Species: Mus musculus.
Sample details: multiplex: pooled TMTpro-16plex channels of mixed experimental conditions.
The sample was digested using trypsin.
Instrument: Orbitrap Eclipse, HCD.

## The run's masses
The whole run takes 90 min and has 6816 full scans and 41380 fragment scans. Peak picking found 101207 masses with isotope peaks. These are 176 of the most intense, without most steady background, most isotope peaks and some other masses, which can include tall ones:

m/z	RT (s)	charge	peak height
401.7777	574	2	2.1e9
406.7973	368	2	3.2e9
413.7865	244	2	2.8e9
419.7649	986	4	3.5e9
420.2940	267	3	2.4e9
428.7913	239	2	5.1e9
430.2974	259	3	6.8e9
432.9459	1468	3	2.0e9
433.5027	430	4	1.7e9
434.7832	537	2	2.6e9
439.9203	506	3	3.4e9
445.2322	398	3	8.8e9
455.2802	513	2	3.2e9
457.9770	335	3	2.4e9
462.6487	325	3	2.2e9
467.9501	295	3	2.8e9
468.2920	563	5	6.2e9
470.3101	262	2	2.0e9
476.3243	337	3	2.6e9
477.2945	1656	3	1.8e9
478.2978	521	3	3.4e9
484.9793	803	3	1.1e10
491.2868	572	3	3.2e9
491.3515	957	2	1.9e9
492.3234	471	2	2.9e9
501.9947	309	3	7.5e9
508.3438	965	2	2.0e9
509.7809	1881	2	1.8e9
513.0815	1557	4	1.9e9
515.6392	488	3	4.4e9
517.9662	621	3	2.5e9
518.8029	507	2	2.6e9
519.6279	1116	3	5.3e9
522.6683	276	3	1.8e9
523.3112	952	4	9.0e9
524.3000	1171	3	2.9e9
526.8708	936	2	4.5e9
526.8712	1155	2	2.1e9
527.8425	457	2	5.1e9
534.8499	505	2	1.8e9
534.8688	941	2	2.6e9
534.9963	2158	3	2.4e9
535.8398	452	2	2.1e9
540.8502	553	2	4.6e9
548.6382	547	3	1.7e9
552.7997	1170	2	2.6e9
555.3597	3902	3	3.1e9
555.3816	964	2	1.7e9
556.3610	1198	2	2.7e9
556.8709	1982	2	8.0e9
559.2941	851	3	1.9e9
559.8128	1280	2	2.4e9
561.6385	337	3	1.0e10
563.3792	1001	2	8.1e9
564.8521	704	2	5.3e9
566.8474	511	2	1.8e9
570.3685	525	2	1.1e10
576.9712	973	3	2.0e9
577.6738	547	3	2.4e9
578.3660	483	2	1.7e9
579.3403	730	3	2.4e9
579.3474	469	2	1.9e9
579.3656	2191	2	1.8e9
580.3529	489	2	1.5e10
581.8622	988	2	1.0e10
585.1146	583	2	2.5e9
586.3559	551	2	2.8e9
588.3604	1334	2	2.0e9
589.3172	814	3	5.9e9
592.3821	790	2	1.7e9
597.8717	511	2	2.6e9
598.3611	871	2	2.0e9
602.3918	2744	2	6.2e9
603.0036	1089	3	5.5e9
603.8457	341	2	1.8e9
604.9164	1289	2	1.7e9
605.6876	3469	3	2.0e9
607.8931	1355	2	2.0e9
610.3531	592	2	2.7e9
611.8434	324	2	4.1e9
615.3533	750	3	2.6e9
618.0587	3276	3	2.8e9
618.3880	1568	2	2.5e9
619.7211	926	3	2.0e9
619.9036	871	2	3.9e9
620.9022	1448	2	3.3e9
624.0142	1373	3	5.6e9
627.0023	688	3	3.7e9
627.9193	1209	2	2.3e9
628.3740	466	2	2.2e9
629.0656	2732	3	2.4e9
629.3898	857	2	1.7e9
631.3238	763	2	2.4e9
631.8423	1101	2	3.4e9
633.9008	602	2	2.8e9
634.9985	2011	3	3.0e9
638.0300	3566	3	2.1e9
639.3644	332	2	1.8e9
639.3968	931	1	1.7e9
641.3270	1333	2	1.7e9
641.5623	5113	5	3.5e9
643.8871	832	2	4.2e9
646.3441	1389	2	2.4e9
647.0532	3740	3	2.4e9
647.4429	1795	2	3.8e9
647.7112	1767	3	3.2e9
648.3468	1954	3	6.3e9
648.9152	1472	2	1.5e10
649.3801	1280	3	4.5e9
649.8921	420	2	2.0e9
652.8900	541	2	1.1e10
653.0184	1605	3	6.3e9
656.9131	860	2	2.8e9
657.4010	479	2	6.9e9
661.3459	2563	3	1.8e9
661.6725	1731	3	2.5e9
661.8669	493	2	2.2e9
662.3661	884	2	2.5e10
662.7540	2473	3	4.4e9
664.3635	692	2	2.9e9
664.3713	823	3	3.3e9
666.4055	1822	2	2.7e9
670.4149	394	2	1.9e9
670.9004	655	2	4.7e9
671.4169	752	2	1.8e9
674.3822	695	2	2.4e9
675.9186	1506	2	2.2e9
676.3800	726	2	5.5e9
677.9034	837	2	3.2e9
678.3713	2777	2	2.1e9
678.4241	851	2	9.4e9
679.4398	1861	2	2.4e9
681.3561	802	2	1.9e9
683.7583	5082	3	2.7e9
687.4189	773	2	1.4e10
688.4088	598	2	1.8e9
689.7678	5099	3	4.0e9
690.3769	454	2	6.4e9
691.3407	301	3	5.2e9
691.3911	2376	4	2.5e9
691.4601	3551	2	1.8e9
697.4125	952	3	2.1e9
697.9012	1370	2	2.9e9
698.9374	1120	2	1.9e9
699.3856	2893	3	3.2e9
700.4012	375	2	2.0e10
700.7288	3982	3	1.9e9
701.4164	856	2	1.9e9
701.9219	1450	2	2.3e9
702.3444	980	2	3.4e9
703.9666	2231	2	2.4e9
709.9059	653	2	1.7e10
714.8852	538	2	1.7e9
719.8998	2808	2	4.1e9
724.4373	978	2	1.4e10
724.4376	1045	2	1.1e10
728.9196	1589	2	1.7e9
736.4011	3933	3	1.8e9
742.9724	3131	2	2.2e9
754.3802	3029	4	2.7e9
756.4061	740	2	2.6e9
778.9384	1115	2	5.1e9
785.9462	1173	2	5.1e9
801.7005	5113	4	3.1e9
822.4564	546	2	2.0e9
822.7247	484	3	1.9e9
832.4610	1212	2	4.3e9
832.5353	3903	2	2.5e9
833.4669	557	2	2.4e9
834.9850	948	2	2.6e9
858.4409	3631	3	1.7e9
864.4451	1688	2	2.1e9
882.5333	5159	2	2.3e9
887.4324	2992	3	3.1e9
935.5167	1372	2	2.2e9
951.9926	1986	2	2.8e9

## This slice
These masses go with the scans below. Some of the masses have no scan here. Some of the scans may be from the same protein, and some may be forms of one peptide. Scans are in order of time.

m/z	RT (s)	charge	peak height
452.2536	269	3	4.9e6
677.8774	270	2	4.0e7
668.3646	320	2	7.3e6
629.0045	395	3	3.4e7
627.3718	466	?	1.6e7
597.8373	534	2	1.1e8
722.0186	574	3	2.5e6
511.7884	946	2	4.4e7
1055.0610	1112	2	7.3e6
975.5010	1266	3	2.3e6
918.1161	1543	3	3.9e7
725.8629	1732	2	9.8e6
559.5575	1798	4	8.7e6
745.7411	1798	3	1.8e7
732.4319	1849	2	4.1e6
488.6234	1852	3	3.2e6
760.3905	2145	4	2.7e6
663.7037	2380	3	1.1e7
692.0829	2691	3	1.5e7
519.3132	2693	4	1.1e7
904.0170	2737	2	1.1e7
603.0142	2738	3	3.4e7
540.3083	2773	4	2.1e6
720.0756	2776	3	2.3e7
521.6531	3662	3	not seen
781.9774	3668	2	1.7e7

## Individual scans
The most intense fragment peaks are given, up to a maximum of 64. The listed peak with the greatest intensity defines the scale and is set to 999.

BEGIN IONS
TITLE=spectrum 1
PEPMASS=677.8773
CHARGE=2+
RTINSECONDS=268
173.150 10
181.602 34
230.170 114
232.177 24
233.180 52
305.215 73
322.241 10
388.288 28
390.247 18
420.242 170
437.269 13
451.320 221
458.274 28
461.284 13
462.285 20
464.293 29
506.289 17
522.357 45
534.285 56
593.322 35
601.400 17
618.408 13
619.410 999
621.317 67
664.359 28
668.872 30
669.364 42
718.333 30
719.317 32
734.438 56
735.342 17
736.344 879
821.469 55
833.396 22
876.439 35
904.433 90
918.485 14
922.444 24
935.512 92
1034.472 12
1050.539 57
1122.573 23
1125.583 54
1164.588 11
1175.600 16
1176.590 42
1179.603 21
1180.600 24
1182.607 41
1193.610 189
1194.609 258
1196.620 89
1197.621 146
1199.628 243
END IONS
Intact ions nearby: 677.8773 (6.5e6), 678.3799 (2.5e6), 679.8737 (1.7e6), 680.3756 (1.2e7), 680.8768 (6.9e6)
Top candidate: [TMTpro]-DNSDPAK[TMTpro]
Estimated probability: 0.99
Competing matches: none
Protein: Hepatoma-derived growth factor-related protein 2 (Hdgfl2, Q3UMU9)
Annotation:
305.215 tag ion
420.242 b1
451.320 y1
506.289 a2
522.357 y2
534.285 b2
593.322 a3
601.400 y3-H2O
619.410 y3
621.317 b3
668.872 prec-H2O++
669.364 prec-NH3++
718.333 b4-H2O
719.317 b4-NH3
734.438 y4
736.344 b4
821.469 y5
833.396 b5
876.439 a6
904.433 b6
918.485 y6-NH3
935.512 y6

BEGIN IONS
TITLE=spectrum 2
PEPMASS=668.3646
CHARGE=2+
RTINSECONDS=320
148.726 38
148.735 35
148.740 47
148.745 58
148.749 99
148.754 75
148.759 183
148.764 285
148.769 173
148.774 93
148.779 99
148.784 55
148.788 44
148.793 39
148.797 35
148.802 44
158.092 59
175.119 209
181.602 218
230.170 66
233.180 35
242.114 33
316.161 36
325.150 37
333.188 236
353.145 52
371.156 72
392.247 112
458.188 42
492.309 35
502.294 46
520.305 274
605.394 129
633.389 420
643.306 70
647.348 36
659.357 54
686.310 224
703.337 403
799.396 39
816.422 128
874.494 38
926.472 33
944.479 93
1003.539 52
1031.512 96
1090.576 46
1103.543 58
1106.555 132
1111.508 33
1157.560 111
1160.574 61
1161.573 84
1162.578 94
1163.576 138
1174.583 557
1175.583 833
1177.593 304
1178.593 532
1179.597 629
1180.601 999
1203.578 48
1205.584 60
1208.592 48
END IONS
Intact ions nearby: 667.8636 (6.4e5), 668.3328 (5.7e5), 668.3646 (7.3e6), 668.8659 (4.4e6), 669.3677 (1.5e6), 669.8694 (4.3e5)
Top candidate: [TMTpro]-SQLPGSESAR
Estimated probability: 0.99
Competing matches: none
Protein: Hepatoma-derived growth factor-related protein 2 (Hdgfl2, Q3UMU9)
Annotation:
158.092 y1-NH3
175.119 y1
242.114 int(PGS)
316.161 y3-NH3
333.188 y3
371.156 int(PGSE)
392.247 b1
458.188 int(PGSES)
492.309 a2
502.294 b2-H2O
520.305 b2
605.394 a3
633.389 b3
659.357 prec-H2O++
686.310 y7-NH3
703.337 y7
799.396 y8-NH3
816.422 y8
874.494 b6
926.472 y9-H2O
944.479 y9
1003.539 b7
1090.576 b8

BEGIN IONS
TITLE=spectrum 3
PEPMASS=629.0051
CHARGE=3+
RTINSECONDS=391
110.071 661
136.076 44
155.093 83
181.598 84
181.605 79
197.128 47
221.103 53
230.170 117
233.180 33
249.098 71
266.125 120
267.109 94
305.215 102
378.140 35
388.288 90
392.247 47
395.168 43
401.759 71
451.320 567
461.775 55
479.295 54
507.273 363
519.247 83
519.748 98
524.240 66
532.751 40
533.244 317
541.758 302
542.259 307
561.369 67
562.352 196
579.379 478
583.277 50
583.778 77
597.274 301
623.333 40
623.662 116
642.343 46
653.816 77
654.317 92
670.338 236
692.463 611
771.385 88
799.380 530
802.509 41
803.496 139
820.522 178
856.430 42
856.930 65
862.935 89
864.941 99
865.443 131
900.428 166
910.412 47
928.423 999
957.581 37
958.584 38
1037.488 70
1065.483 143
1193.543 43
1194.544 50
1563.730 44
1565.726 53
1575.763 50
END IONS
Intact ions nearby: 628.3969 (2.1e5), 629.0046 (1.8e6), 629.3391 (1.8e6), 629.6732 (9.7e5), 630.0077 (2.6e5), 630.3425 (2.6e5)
Top candidate: [TMTpro]-SDYEEHQLQK[TMTpro]
Estimated probability: 0.99
Competing matches: none
Protein: RNA demethylase ALKBH5 (Alkbh5, Q3TSG4)
Annotation:
110.071 imm(H)
136.076 imm(Y)
249.098 int(EH-H2O)
266.125 int(HQ)
267.109 int(EH)
305.215 tag ion
392.247 b1
395.168 int(EHQ)
451.320 y1
479.295 y5++
507.273 b2
524.240 b6-H2O++
533.244 b6++
561.369 y2-H2O
562.352 y2-NH3
579.379 y2
597.274 b7++
623.333 prec-NH3+++
642.343 a3
653.816 b8++
654.317 b8++ isotope
670.338 b3
692.463 y3
771.385 a4
799.380 b4
802.509 y4-H2O
803.496 y4-NH3
820.522 y4
900.428 a5
910.412 b5-H2O
928.423 b5
957.581 y5
958.584 y5 isotope
1037.488 a6
1065.483 b6
1193.543 b7
1194.544 b7 isotope

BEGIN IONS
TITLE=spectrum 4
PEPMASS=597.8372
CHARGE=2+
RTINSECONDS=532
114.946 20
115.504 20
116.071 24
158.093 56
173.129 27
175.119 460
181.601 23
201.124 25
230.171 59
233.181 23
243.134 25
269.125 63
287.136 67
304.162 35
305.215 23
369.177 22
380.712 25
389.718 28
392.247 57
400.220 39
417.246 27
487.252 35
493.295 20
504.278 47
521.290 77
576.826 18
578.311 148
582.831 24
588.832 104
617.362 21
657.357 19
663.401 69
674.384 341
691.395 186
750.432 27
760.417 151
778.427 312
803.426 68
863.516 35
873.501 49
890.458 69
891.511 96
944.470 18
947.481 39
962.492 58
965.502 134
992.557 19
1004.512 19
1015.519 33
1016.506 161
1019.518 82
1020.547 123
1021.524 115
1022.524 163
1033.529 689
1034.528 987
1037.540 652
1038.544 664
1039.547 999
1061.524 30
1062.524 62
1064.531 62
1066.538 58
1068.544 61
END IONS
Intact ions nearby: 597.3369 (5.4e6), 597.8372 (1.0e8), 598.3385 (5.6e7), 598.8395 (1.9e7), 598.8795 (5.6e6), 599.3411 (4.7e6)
Top candidate: [TMTpro]-SEGLSLER
Estimated probability: 0.99
Competing matches: none
Protein: Hepatoma-derived growth factor-related protein 2 (Hdgfl2, Q3UMU9)
Annotation:
158.093 y1-NH3
175.119 y1
287.136 y2-NH3
304.162 y2
305.215 tag ion
392.247 b1
400.220 y3-NH3
417.246 y3
487.252 y4-NH3
493.295 a2
504.278 y4
521.290 b2
578.311 b3
588.832 prec-H2O++
617.362 y5
657.357 y6-NH3
663.401 a4
674.384 y6
691.395 b4
750.432 a5
760.417 b5-H2O
778.427 b5
803.426 y7
863.516 a6
873.501 b6-H2O
891.511 b6
992.557 a7
1020.547 b7

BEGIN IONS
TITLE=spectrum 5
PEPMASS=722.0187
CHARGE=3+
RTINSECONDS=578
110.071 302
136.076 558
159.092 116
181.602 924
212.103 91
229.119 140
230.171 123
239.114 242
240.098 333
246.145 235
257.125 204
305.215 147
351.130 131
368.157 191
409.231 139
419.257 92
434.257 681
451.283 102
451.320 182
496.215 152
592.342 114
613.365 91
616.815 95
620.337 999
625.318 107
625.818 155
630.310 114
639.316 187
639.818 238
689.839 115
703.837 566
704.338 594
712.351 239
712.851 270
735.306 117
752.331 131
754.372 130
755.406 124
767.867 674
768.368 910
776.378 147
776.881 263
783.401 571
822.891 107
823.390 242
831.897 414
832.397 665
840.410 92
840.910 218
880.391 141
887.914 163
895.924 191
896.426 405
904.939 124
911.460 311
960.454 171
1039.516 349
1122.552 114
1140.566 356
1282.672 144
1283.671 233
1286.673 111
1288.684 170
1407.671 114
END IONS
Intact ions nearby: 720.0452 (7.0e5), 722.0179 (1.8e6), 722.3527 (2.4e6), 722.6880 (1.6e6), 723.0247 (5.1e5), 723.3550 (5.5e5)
Top candidate: [TMTpro]-EWYQQTHEQQQQLN
Estimated probability: 0.99
Competing matches: none
Protein: Microtubule-associated protein 1A (Map1a, Q9QYR6)
Annotation:
110.071 imm(H)
136.076 imm(Y)
159.092 imm(W)
229.119 y2-NH3
239.114 int(TH)
246.145 y2
257.125 int(QQ)
305.215 tag ion
368.157 int(THE)
434.257 b1
496.215 int(QTHE)
592.342 a2
620.337 b2
639.316 b7++
639.818 b7++ isotope
703.837 b8++
704.338 b8++ isotope
755.406 a3
767.867 b9++
768.368 b9++ isotope
783.401 b3
822.891 b10-H2O++
823.390 b10-NH3++
831.897 b10++
832.397 b10++ isotope
895.924 b11++
896.426 b11++ isotope
911.460 b4
1039.516 b5
1122.552 b6-H2O
1140.566 b6

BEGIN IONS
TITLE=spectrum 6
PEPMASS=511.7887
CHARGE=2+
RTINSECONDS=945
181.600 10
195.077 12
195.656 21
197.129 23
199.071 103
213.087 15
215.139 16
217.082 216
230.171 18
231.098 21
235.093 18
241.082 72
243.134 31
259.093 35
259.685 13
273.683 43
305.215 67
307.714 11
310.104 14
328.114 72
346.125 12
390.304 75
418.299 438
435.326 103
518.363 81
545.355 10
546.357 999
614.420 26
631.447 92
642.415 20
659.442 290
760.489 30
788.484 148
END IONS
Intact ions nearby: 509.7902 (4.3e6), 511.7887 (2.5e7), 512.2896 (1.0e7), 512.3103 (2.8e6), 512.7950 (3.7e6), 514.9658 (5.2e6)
Top candidate: [TMTpro]-ALGLEES
Estimated probability: 0.80
Competing matches: none
Protein: Microtubule-associated protein 1A (Map1a, Q9QYR6), if the peptide is right
Annotation:
215.139 int(LE-CO)
217.082 y2-H2O
231.098 int(EE-CO)
235.093 y2
241.082 int(EE-H2O)
243.134 int(LE)
259.093 int(EE)
305.215 tag ion
346.125 y3-H2O
518.363 a3
546.357 b3
631.447 a4
659.442 b4
760.489 a5
788.484 b5

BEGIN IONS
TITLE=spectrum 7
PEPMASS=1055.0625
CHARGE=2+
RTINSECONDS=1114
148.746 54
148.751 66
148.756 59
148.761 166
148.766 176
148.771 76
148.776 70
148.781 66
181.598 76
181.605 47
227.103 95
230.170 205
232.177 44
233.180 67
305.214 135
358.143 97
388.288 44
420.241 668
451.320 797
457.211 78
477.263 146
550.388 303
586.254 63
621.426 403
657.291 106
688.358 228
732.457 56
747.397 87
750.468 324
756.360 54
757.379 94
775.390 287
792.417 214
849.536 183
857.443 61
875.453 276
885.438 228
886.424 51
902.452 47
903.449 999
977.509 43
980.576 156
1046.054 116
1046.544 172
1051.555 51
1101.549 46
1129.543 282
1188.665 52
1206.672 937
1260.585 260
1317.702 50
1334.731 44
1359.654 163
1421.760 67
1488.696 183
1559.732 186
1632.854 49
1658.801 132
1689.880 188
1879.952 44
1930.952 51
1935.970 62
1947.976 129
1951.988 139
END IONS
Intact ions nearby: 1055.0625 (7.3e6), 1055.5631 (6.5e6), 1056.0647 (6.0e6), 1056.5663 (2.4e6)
Top candidate: [TMTpro]-DGPNSQPEMVEAVK[TMTpro]
Estimated probability: 0.99
Competing matches: none
Protein: Inhibin beta A chain (Inhba, Q04998)
Annotation:
227.103 int(PE)
305.214 tag ion
358.143 int(PEM)
420.241 b1
451.320 y1
457.211 int(PEMV)
477.263 b2
550.388 y2
586.254 int(PEMVE)
621.426 y3
657.291 int(PEMVEA)
688.358 b4
732.457 y4-H2O
747.397 a5
750.468 y4
757.379 b5-H2O
775.390 b5
849.536 y5
875.453 a6
885.438 b6-H2O
886.424 b6-NH3
903.449 b6
980.576 y6
1046.054 prec-H2O++
1046.544 prec-NH3++
1101.549 a8
1129.543 b8
1188.665 y8-H2O
1206.672 y8
1260.585 b9
1317.702 y9-NH3
1334.731 y9
1359.654 b10
1421.760 y10
1488.696 b11
1559.732 b12
1632.854 y12
1658.801 b13
1689.880 y13

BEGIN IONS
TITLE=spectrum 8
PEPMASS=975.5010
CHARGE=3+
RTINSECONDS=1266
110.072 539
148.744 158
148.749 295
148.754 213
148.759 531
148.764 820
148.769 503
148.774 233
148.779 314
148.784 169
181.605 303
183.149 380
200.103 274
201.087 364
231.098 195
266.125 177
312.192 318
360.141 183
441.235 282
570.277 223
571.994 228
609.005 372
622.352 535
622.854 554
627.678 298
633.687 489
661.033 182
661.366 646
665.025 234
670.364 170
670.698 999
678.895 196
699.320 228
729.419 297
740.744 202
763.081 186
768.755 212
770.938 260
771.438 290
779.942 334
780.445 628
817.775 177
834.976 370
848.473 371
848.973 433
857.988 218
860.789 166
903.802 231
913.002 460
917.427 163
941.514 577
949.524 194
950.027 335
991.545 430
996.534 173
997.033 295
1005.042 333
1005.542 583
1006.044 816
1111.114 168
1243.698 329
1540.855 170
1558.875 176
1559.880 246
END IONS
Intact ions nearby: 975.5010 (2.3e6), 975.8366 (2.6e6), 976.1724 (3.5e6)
Top candidate: [TMTpro]-VTRPQELDLTTHQGQPITEEEQA
Estimated probability: 0.70
Competing matches: none
Protein: Ras association (RalGDS/AF-6) and pleckstrin homology domains 1 (Raph1, F2Z3U3), if the peptide is right
Annotation:
110.072 imm(H)
200.103 y2-H2O
201.087 y2-NH3
312.192 int(PIT)
360.141 int(TEE)
441.235 int(PITE)
570.277 int(PITEE)
622.352 b8++
622.854 b8++ isotope
678.895 b9++
699.320 int(PITEEE)
729.419 b10++
770.938 b11-H2O++
771.438 b11-H2O++ isotope
779.942 b11++
780.445 b11++ isotope
848.473 b12++
848.973 b12++ isotope
996.534 b15-NH3++
997.033 b15-NH3++ isotope
1005.042 b15++
1005.542 b15++ isotope
1006.044 b15++ 2nd isotope
1243.698 b8
1540.855 b11-H2O
1558.875 b11
1559.880 b11 isotope

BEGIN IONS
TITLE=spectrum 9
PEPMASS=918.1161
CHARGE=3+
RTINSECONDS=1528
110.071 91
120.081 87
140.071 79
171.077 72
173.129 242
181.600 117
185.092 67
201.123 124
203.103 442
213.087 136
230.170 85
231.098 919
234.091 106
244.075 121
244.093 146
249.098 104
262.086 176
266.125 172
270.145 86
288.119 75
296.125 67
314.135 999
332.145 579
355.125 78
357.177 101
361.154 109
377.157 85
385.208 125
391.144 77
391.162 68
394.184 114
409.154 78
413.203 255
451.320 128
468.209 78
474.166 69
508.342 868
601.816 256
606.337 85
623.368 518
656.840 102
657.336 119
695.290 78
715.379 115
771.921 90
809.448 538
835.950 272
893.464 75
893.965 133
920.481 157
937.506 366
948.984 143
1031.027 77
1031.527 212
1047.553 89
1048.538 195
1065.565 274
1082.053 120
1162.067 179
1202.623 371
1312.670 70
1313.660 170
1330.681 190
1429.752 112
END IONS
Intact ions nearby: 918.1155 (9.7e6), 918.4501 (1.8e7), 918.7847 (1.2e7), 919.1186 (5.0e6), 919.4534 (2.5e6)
Top candidate: TETVC[Carbamidomethyl]TFQDGALVQHQQWDGK[TMTpro]
Estimated probability: 0.99
Competing matches: none
Protein: Fatty acid-binding protein 5 (Fabp5, Q05816)
Annotation:
110.071 imm(H)
120.081 imm(F)
173.129 int(TV-CO)
201.123 int(TV)
203.103 a2
213.087 b2-H2O
231.098 b2
234.091 int(C[Carbamidomethyl]T-CO)
244.075 int(C[Carbamidomethyl]T-H2O)
244.093 int(QD)
262.086 int(C[Carbamidomethyl]T)
266.125 int(QH)
314.135 b3-H2O
332.145 b3
357.177 int(DGAL)
361.154 int(TVC[Carbamidomethyl])
391.144 int(C[Carbamidomethyl]TF-H2O)
391.162 int(FQD)
394.184 int(QHQ)
409.154 int(C[Carbamidomethyl]TF)
413.203 b4-H2O
451.320 y1
508.342 y2
601.816 y7++
606.337 y3-NH3
623.368 y3
656.840 y8-H2O++
657.336 y8-NH3++
715.379 y9++
771.921 y10++
809.448 y4
835.950 y12++
893.464 y13++
893.965 y13++ isotope
920.481 y5-NH3
937.506 y5
948.984 y14-NH3++
1031.027 y15++
1047.553 y6-H2O
1048.538 y6-NH3
1065.565 y6
1202.623 y7
1312.670 y8-H2O
1313.660 y8-NH3
1330.681 y8
1429.752 y9

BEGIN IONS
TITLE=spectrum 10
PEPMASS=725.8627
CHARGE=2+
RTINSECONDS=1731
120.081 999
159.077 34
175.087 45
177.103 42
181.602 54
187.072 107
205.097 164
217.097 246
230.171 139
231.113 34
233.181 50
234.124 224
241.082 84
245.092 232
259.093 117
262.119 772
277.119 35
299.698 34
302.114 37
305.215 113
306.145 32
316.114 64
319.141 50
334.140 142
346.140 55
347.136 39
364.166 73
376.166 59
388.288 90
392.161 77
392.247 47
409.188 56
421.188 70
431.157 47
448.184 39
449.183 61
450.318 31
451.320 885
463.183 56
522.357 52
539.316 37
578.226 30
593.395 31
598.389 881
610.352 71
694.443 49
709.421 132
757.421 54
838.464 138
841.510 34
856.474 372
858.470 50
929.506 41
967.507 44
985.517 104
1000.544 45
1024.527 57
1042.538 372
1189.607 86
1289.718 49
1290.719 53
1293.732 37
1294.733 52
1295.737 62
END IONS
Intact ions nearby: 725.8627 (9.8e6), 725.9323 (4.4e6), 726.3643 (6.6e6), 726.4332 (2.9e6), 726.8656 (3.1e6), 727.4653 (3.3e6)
Top candidate: FNFGEEEFK[TMTpro]
Estimated probability: 0.99
Competing matches: none
Protein: ATP-dependent RNA helicase DDX1 (Ddx1, Q91VR5)
Annotation:
120.081 imm(F)
159.077 int(GE-CO)
177.103 int(FG-CO)
187.072 int(GE)
205.097 int(FG)
234.124 a2
241.082 int(EE-H2O)
245.092 b2-NH3
259.093 int(EE)
262.119 b2
277.119 int(EF)
305.215 tag ion
316.114 int(GEE)
319.141 int(NFG)
334.140 int(FGE)
392.161 b3-NH3
409.188 b3
448.184 int(NFGE)
449.183 b4-NH3
451.320 y1
463.183 int(FGEE)
578.226 b5-NH3
598.389 y2
709.421 y3-H2O
838.464 y4-H2O
856.474 y4
967.507 y5-H2O
985.517 y5
1024.527 y6-H2O
1042.538 y6
1189.607 y7

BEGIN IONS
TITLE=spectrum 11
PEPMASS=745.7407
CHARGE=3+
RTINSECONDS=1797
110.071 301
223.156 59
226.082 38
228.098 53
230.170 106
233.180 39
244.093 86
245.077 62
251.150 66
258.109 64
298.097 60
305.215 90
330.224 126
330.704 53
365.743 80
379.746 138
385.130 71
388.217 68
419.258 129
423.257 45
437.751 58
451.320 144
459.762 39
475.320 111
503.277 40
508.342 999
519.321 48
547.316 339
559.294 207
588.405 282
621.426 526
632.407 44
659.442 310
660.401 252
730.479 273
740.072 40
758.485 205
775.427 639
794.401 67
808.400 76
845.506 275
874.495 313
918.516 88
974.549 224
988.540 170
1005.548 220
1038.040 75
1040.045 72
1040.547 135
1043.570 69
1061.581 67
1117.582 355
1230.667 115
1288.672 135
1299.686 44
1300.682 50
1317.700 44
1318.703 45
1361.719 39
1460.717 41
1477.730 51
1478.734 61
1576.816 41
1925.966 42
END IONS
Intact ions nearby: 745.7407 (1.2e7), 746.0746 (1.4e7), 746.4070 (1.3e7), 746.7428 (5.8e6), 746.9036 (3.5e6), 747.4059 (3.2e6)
Top candidate: [TMTpro]-NQIDVNEISC[Carbamidomethyl]HLGK[TMTpro]
Estimated probability: 0.99
Competing matches: none
Protein: AarF domain-containing protein kinase 1 (Adck1, Q9D0L4)
Annotation:
110.071 imm(H)
223.156 int(HL-CO)
226.082 int(NE-H2O)
244.093 int(NE)
251.150 int(HL)
298.097 int(C[Carbamidomethyl]H)
305.215 tag ion
379.746 y4++
385.130 int(SC[Carbamidomethyl]H)
419.258 b1
451.320 y1
459.762 y5++
503.277 y6++
508.342 y2
519.321 a2
547.316 b2
621.426 y3
632.407 a3
660.401 b3
740.072 prec-NH3+++
758.485 y4
775.427 b4
874.495 b5
918.516 y5
988.540 b6
1005.548 y6
1117.582 b7
1230.667 b8
1299.686 b9-H2O
1300.682 b9-NH3
1317.700 b9
1318.703 b9 isotope
1361.719 y9
1477.730 b10
1478.734 b10 isotope

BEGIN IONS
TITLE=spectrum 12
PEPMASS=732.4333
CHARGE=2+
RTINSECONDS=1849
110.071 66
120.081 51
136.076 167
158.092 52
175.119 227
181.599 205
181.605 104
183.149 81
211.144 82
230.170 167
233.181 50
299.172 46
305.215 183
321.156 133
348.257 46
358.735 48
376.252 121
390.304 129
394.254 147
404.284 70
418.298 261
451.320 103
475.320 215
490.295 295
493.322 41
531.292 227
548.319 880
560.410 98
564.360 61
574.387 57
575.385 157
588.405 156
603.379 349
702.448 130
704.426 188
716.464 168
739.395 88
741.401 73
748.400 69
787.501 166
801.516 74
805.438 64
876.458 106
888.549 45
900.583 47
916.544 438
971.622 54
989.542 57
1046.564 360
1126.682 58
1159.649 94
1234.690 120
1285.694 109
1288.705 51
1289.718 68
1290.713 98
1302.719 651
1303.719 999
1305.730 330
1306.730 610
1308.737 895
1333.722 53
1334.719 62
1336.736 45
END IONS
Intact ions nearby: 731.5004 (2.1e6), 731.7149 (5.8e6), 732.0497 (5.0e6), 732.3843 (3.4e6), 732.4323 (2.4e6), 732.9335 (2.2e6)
Top candidate: [TMTpro]-LGIQAEPLYR
Estimated probability: 0.99
Competing matches: none
Protein: Microtubule-associated protein 1A (Map1a, Q9QYR6)
Annotation:
136.076 imm(Y)
158.092 y1-NH3
175.119 y1
299.172 int(GIQ)
305.215 tag ion
321.156 y2-NH3
390.304 a1
418.298 b1
475.320 b2
531.292 y4-NH3
548.319 y4
560.410 a3
588.405 b3
716.464 b4
748.400 y6
787.501 b5
876.458 y7
888.549 a6
916.544 b6
989.542 y8
1046.564 y9
1126.682 b8

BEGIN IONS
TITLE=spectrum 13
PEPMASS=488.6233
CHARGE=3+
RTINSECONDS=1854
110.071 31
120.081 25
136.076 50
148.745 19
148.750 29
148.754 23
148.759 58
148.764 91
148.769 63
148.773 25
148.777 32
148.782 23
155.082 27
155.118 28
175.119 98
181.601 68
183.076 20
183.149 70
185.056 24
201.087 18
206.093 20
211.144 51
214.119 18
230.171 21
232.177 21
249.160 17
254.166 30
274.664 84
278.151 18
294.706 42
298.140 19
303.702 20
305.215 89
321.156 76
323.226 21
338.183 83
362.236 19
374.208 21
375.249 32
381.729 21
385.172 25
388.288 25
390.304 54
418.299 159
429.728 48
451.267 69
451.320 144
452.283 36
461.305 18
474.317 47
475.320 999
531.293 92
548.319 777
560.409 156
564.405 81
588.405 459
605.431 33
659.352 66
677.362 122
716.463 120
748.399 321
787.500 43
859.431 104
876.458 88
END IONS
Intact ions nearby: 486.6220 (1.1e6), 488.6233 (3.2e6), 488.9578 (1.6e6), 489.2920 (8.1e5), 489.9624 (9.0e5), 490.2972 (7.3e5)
The same neutral mass as scan 12, at another charge and at about the same time. Shared peaks include scan 12's b2, b3, b4, b5, y1, y4, y6 and y7.
Top candidate: [TMTpro]-LGIQAEPLYR
Estimated probability: 0.99
Competing matches: none
Protein: Microtubule-associated protein 1A (Map1a, Q9QYR6)
Annotation:
136.076 imm(Y)
175.119 y1
183.076 int(AE-H2O)
183.149 int(PL-CO)
201.087 int(AE)
211.144 int(PL)
274.664 y4++
298.140 int(AEP)
305.215 tag ion
321.156 y2-NH3
338.183 y2
374.208 int(PLY)
390.304 a1
418.299 b1
429.728 y7-H2O++
451.267 y3
475.320 b2
531.293 y4-NH3
548.319 y4
560.409 a3
588.405 b3
659.352 y5-H2O
677.362 y5
716.463 b4
748.399 y6
787.500 b5
859.431 y7-NH3
876.458 y7

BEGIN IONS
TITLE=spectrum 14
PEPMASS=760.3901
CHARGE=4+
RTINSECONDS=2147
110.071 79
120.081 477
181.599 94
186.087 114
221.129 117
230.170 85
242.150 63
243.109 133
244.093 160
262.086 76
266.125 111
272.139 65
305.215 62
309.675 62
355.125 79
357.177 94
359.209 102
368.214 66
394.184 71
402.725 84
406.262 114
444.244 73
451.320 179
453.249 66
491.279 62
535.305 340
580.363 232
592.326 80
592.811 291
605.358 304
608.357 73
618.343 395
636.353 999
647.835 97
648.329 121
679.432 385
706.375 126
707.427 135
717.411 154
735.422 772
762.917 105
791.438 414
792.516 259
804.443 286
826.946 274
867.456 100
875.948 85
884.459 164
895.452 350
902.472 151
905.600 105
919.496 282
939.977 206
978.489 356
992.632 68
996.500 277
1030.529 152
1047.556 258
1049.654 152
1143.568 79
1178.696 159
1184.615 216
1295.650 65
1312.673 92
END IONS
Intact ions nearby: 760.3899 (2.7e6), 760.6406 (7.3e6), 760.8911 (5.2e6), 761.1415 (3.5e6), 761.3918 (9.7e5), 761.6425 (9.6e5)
Top candidate: [TMTpro]-TETVC[Carbamidomethyl]TFQDGALVQHQQWD[Dehydrated]GK[TMTpro]
Estimated probability: 0.90
Competing matches: none
Protein: Fatty acid-binding protein 5 (Fabp5, Q05816)
Annotation:
110.071 imm(H)
120.081 imm(F)
242.150 int(GAL)
244.093 int(QD)
262.086 int(C[Carbamidomethyl]T)
266.125 int(QH)
305.215 tag ion
357.177 int(DGAL)
394.184 int(QHQ)
406.262 b1
451.320 y1
535.305 b2
592.811 y7++
605.358 y3
608.357 a3
618.343 b3-H2O
636.353 b3
647.835 y8-H2O++
648.329 y8-NH3++
706.375 y9++
707.427 a4
717.411 b4-H2O
735.422 b4
762.917 y10++
791.438 y4
826.946 y12++
867.456 a5
875.948 y13-NH3++
884.459 y13++
895.452 b5
902.472 y5-NH3
919.496 y5
939.977 y14-NH3++
978.489 b6-H2O
996.500 b6
1030.529 y6-NH3
1047.556 y6
1143.568 b7
1184.615 y7
1295.650 y8-NH3
1312.673 y8

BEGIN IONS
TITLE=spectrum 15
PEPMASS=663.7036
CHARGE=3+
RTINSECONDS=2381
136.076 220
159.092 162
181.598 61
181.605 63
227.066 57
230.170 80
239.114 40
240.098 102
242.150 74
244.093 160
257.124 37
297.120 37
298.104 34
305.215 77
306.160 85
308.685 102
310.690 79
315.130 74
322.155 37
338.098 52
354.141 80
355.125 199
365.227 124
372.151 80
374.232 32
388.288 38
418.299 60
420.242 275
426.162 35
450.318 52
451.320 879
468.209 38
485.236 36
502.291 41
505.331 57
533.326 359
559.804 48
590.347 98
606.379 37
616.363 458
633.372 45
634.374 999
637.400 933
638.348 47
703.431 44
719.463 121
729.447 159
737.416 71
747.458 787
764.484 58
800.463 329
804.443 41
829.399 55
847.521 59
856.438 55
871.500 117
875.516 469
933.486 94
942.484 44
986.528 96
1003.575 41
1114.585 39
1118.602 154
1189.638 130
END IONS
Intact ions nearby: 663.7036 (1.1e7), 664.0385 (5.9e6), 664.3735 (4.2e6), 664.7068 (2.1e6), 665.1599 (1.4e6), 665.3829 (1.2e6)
Top candidate: [TMTpro]-DITLQQDAYWK[TMTpro]
Estimated probability: 0.99
Competing matches: none
Protein: Microtubule-associated protein 1A (Map1a, Q9QYR6)
Annotation:
136.076 imm(Y)
159.092 imm(W)
242.150 int(LQ)
244.093 int(QD)
257.124 int(QQ)
305.215 tag ion
310.690 y2-NH3++
315.130 int(QDA)
372.151 int(QQD)
420.242 b1
451.320 y1
485.236 int(LQQD)
505.331 a2
533.326 b2
606.379 a3
616.363 b3-H2O
634.374 b3
637.400 y2
719.463 a4
729.447 b4-H2O
747.458 b4
800.463 y3
847.521 a5
871.500 y4
875.516 b5
986.528 y5
1003.575 b6
1114.585 y6
1118.602 b7
1189.638 b8

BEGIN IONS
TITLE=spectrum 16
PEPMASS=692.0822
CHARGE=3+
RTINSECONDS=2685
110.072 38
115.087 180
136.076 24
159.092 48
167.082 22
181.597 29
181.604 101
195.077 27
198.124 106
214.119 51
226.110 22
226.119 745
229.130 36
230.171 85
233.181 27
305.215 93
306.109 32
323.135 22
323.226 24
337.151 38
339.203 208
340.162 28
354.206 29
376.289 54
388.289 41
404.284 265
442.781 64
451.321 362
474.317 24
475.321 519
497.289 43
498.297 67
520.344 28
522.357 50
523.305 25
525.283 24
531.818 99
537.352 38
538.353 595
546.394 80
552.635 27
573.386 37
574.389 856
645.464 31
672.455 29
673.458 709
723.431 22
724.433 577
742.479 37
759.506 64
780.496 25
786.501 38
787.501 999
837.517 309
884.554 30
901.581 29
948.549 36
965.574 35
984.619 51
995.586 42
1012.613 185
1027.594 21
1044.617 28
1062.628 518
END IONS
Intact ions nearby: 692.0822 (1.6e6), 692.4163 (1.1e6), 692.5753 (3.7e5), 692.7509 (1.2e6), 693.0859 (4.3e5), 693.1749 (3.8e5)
Top candidate: [TMTpro]-VAVVNPQPQLWSK[TMTpro]
Estimated probability: 0.99
Competing matches: none
Protein: Ras association (RalGDS/AF-6) and pleckstrin homology domains 1 (Raph1, F2Z3U3)
Annotation:
159.092 imm(W)
198.124 int(PQ-CO)
214.119 int(VN)
226.119 int(PQ)
305.215 tag ion
339.203 int(PQL)
340.162 int(NPQ)
354.206 y3-NH3++
376.289 a1
404.284 b1
451.321 y1
475.321 b2
520.344 y2-H2O
523.305 y6-NH3++
525.283 int(PQLW)
531.818 y6++
538.353 y2
546.394 a3
574.389 b3
645.464 a4
673.458 b4
724.433 y3
759.506 a5
787.501 b5
837.517 y4
884.554 b6
948.549 y5-NH3
965.574 y5
984.619 a7
995.586 b7-NH3
1012.613 b7
1044.617 y6-H2O
1062.628 y6

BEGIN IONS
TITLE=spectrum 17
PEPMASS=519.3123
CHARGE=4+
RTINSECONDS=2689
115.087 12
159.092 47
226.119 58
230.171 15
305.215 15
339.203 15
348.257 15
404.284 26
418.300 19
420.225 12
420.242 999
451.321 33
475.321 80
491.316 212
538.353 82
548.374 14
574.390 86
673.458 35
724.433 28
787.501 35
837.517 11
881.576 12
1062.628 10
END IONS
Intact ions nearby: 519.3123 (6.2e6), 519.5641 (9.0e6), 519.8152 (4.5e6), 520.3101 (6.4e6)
Same neutral mass as scan 16, at another charge and at about the same time. Shared peaks include scan 16's b3, b4, b5, y1, y2, y3, y4 and y6.
Top candidate: [TMTpro]-VAVVNPQPQLWSK[TMTpro]
Estimated probability: 0.99
Competing matches: none
Protein: Ras association (RalGDS/AF-6) and pleckstrin homology domains 1 (Raph1, F2Z3U3)
Annotation:
159.092 imm(W)
305.215 tag ion
339.203 int(PQL)
404.284 b1
451.321 y1
475.321 b2
538.353 y2
574.390 b3
673.458 b4
724.433 y3
787.501 b5
837.517 y4
1062.628 y6

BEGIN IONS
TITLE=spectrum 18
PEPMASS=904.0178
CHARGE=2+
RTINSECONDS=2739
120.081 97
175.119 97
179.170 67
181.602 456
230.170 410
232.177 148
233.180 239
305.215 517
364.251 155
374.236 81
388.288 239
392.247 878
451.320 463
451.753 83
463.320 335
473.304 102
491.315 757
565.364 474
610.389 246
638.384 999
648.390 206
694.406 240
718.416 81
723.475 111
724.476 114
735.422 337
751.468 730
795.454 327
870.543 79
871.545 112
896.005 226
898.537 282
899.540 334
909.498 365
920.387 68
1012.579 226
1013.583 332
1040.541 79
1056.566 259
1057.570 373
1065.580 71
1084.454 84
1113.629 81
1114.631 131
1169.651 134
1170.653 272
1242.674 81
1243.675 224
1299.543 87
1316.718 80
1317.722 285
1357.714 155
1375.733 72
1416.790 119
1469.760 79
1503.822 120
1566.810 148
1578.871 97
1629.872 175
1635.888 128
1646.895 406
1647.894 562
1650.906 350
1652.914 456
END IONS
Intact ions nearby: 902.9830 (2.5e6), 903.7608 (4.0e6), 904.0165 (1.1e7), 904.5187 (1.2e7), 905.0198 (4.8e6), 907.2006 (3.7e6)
Top candidate: [TMTpro]-SVFLFNTENK[TMTpro]
Estimated probability: 0.99
Competing matches: none
Protein: Isopentenyl-diphosphate Delta-isomerase 1 (Idi1, P58044)
Annotation:
120.081 imm(F)
305.215 tag ion
364.251 a1
392.247 b1
451.320 y1
463.320 a2
473.304 b2-H2O
491.315 b2
565.364 y2
610.389 a3
638.384 b3
694.406 y3
723.475 a4
751.468 b4
795.454 y4
870.543 a5
898.537 b5
909.498 y5
1012.579 b6
1056.566 y6
1113.629 b7
1169.651 y7
1242.674 b8
1316.718 y8

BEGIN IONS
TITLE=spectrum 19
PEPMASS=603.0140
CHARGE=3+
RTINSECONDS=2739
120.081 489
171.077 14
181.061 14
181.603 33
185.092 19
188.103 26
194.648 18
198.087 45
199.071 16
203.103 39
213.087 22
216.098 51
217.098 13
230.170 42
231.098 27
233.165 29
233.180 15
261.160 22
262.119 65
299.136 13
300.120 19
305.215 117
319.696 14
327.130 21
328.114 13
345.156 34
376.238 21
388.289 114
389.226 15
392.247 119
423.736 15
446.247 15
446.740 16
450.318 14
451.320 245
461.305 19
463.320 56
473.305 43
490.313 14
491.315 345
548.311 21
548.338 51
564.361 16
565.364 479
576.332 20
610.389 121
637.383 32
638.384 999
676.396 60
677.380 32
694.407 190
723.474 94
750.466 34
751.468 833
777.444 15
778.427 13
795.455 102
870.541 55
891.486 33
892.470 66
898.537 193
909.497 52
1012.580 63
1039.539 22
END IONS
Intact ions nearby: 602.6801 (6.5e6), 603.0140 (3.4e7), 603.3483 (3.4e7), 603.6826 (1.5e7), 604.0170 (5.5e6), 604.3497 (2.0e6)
The same neutral mass as scan 18, in a different charge state and at about the same time. The peaks in common include scan 18's b4, b5, b6, y1, y2, y3, y4 and y5.
Top candidate: [TMTpro]-SVFLFNTENK[TMTpro]
Estimated probability: 0.99
Competing matches: none
Protein: Isopentenyl-diphosphate Delta-isomerase 1 (Idi1, P58044)
Annotation:
120.081 imm(F)
188.103 int(NT-CO)
198.087 int(NT-H2O)
203.103 int(TE-CO)
213.087 int(TE-H2O)
216.098 int(NT)
231.098 int(TE)
233.165 int(FL-CO)
261.160 int(FL)
262.119 int(FN)
305.215 tag ion
389.226 y4-H2O++
392.247 b1
446.247 y5-H2O++
446.740 y5-NH3++
451.320 y1
463.320 a2
473.305 b2-H2O
491.315 b2
548.338 y2-NH3
565.364 y2
610.389 a3
638.384 b3
676.396 y3-H2O
677.380 y3-NH3
694.407 y3
723.474 a4
751.468 b4
777.444 y4-H2O
778.427 y4-NH3
795.455 y4
870.541 a5
891.486 y5-H2O
892.470 y5-NH3
898.537 b5
909.497 y5
1012.580 b6
1039.539 y6-NH3

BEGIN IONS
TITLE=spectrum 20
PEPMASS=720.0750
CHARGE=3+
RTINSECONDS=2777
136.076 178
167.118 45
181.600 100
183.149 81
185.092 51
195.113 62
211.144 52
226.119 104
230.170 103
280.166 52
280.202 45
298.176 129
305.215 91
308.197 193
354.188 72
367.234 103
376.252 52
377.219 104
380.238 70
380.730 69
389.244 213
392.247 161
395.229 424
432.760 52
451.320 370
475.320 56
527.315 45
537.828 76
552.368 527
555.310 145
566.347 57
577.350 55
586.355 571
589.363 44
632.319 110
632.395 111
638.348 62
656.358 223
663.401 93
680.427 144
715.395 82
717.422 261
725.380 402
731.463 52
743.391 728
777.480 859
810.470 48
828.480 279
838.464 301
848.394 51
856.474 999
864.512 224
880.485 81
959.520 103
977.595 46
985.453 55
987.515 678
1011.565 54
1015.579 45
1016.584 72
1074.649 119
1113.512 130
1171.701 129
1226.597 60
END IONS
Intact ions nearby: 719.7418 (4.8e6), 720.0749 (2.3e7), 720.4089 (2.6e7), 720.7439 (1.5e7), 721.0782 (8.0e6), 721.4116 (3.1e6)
Top candidate: [TMTpro]-SYTSLMPPLSPQTK[TMTpro]
Estimated probability: 0.99
Competing matches: none
Protein: Ras association (RalGDS/AF-6) and pleckstrin homology domains 1 (Raph1, F2Z3U3)
Annotation:
136.076 imm(Y)
167.118 int(PP-CO)
183.149 int(PL-CO)
185.092 int(SP)
195.113 int(PP)
211.144 int(PL)
226.119 int(PQ)
280.166 int(PLS-H2O)
298.176 int(PLS)
305.215 tag ion
308.197 int(PPL)
380.238 y4-H2O++
380.730 y4-NH3++
389.244 y4++
392.247 b1
395.229 int(PPLS)
432.760 y5++
451.320 y1
527.315 a2
537.828 y7++
552.368 y2
555.310 b2
577.350 y8-H2O++
586.355 y8++
638.348 b3-H2O
656.358 b3
663.401 y3-NH3
680.427 y3
715.395 a4
725.380 b4-H2O
743.391 b4
777.480 y4
828.480 a5
838.464 b5-H2O
856.474 b5
864.512 y5
959.520 a6
977.595 y6
987.515 b6
1074.649 y7
1171.701 y8

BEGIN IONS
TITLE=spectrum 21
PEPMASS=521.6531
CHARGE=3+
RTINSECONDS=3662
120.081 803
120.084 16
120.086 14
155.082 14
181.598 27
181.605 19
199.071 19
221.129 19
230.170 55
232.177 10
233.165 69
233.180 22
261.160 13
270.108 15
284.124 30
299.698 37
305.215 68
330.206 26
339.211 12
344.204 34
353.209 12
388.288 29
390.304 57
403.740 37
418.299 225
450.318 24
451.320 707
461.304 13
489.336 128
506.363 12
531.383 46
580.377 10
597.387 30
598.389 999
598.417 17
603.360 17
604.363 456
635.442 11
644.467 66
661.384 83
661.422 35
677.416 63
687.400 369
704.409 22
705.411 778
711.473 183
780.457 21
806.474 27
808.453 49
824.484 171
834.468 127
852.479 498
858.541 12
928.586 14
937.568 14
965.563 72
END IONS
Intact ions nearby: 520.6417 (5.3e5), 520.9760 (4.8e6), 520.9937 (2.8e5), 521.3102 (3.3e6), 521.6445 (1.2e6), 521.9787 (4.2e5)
Top candidate: [TMTpro]-IADTFLFK[TMTpro]
Estimated probability: 0.99
Competing matches: none
Protein: Isopentenyl-diphosphate Delta-isomerase 1 (Idi1, P58044)
Annotation:
120.081 imm(F)
233.165 int(FL-CO)
261.160 int(FL)
299.698 y2++
305.215 tag ion
390.304 a1
418.299 b1
451.320 y1
489.336 b2
580.377 y2-H2O
598.389 y2
604.363 b3
677.416 a4
687.400 b4-H2O
705.411 b4
711.473 y3
824.484 a5
834.468 b5-H2O
852.479 b5
858.541 y4
937.568 a6
965.563 b6

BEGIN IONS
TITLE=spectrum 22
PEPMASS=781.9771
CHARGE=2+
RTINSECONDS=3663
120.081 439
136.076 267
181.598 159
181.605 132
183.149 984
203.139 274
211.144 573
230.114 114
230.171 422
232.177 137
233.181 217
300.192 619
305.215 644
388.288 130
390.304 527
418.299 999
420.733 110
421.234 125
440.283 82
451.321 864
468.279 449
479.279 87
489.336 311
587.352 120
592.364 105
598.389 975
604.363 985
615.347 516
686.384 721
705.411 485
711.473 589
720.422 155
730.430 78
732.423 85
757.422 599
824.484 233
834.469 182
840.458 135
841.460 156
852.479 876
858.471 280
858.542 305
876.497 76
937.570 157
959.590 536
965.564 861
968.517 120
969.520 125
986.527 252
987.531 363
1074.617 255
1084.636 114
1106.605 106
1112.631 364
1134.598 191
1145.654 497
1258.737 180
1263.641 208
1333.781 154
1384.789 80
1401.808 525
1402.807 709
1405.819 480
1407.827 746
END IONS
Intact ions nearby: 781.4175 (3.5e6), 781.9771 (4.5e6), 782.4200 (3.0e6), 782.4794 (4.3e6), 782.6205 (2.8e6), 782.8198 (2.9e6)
The same neutral mass as scan 21, at another charge and at about the same time. Recurring here: that scan's b3, b4, b5, b6, y1, y2, y3 and y4.
Top candidate: [TMTpro]-IADTFLFK[TMTpro]
Estimated probability: 0.99
Competing matches: none
Protein: Isopentenyl-diphosphate Delta-isomerase 1 (Idi1, P58044)
Annotation:
120.081 imm(F)
305.215 tag ion
390.304 a1
418.299 b1
451.321 y1
489.336 b2
598.389 y2
604.363 b3
705.411 b4
711.473 y3
824.484 a5
834.469 b5-H2O
852.479 b5
858.542 y4
937.570 a6
959.590 y5
965.564 b6
1074.617 y6
1084.636 a7
1112.631 b7
1145.654 y7

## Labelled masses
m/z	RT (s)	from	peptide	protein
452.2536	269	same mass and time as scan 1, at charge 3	[TMTpro]-DNSDPAK[TMTpro]	Hdgfl2
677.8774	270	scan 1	[TMTpro]-DNSDPAK[TMTpro]	Hdgfl2
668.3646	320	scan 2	[TMTpro]-SQLPGSESAR	Hdgfl2
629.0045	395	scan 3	[TMTpro]-SDYEEHQLQK[TMTpro]	Alkbh5
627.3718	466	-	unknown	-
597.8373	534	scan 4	[TMTpro]-SEGLSLER	Hdgfl2
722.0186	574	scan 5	[TMTpro]-EWYQQTHEQQQQLN	Map1a
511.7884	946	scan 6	[TMTpro]-ALGLEES (uncertain)	Map1a, if the peptide is right
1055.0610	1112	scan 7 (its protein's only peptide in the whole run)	[TMTpro]-DGPNSQPEMVEAVK[TMTpro]	Inhba (rests on one peptide)
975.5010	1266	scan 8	[TMTpro]-VTRPQELDLTTHQGQPITEEEQA (uncertain)	Raph1, if the peptide is right
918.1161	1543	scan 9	TETVC[Carbamidomethyl]TFQDGALVQHQQWDGK[TMTpro]	Fabp5
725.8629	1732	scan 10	FNFGEEEFK[TMTpro]	Ddx1
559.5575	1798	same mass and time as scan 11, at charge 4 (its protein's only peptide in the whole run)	[TMTpro]-NQIDVNEISC[Carbamidomethyl]HLGK[TMTpro]	Adck1 (rests on one peptide)
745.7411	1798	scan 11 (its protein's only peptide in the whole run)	[TMTpro]-NQIDVNEISC[Carbamidomethyl]HLGK[TMTpro]	Adck1 (rests on one peptide)
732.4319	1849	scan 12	[TMTpro]-LGIQAEPLYR	Map1a
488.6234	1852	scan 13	[TMTpro]-LGIQAEPLYR	Map1a
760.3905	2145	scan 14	[TMTpro]-TETVC[Carbamidomethyl]TFQDGALVQHQQWD[Dehydrated]GK[TMTpro]	Fabp5
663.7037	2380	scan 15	[TMTpro]-DITLQQDAYWK[TMTpro]	Map1a
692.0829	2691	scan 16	[TMTpro]-VAVVNPQPQLWSK[TMTpro]	Raph1
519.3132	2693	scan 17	[TMTpro]-VAVVNPQPQLWSK[TMTpro]	Raph1
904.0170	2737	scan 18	[TMTpro]-SVFLFNTENK[TMTpro]	Idi1
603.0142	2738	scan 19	[TMTpro]-SVFLFNTENK[TMTpro]	Idi1
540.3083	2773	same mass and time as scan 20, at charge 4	[TMTpro]-SYTSLMPPLSPQTK[TMTpro]	Raph1
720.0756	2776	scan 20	[TMTpro]-SYTSLMPPLSPQTK[TMTpro]	Raph1
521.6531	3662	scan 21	[TMTpro]-IADTFLFK[TMTpro]	Idi1
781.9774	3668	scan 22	[TMTpro]-IADTFLFK[TMTpro]	Idi1

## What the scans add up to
- Scans 1, 2 and 4: 3 peptides of Hepatoma-derived growth factor-related protein 2 (Hdgfl2, Q3UMU9). These scans cover residues 412-421, 450-457 and 638-644 of its 669 residues.
- Scans 5, 12, 13 and 15: 3 peptides of Microtubule-associated protein 1A (Map1a, Q9QYR6). These scans cover residues 169-178, 1660-1670 and 2739-2752 of its 2776 residues. Scan 6 may belong here too.
- Scans 16, 17 and 20: 2 peptides of Ras association (RalGDS/AF-6) and pleckstrin homology domains 1 (Raph1, F2Z3U3). These scans cover residues 602-615 and 1116-1128 of its 1266 residues. Scan 8 may belong here too.
- Scans 18, 19, 21 and 22: 2 peptides of Isopentenyl-diphosphate Delta-isomerase 1 (Idi1, P58044). These scans cover residues 55-64 and 200-207 of its 227 residues.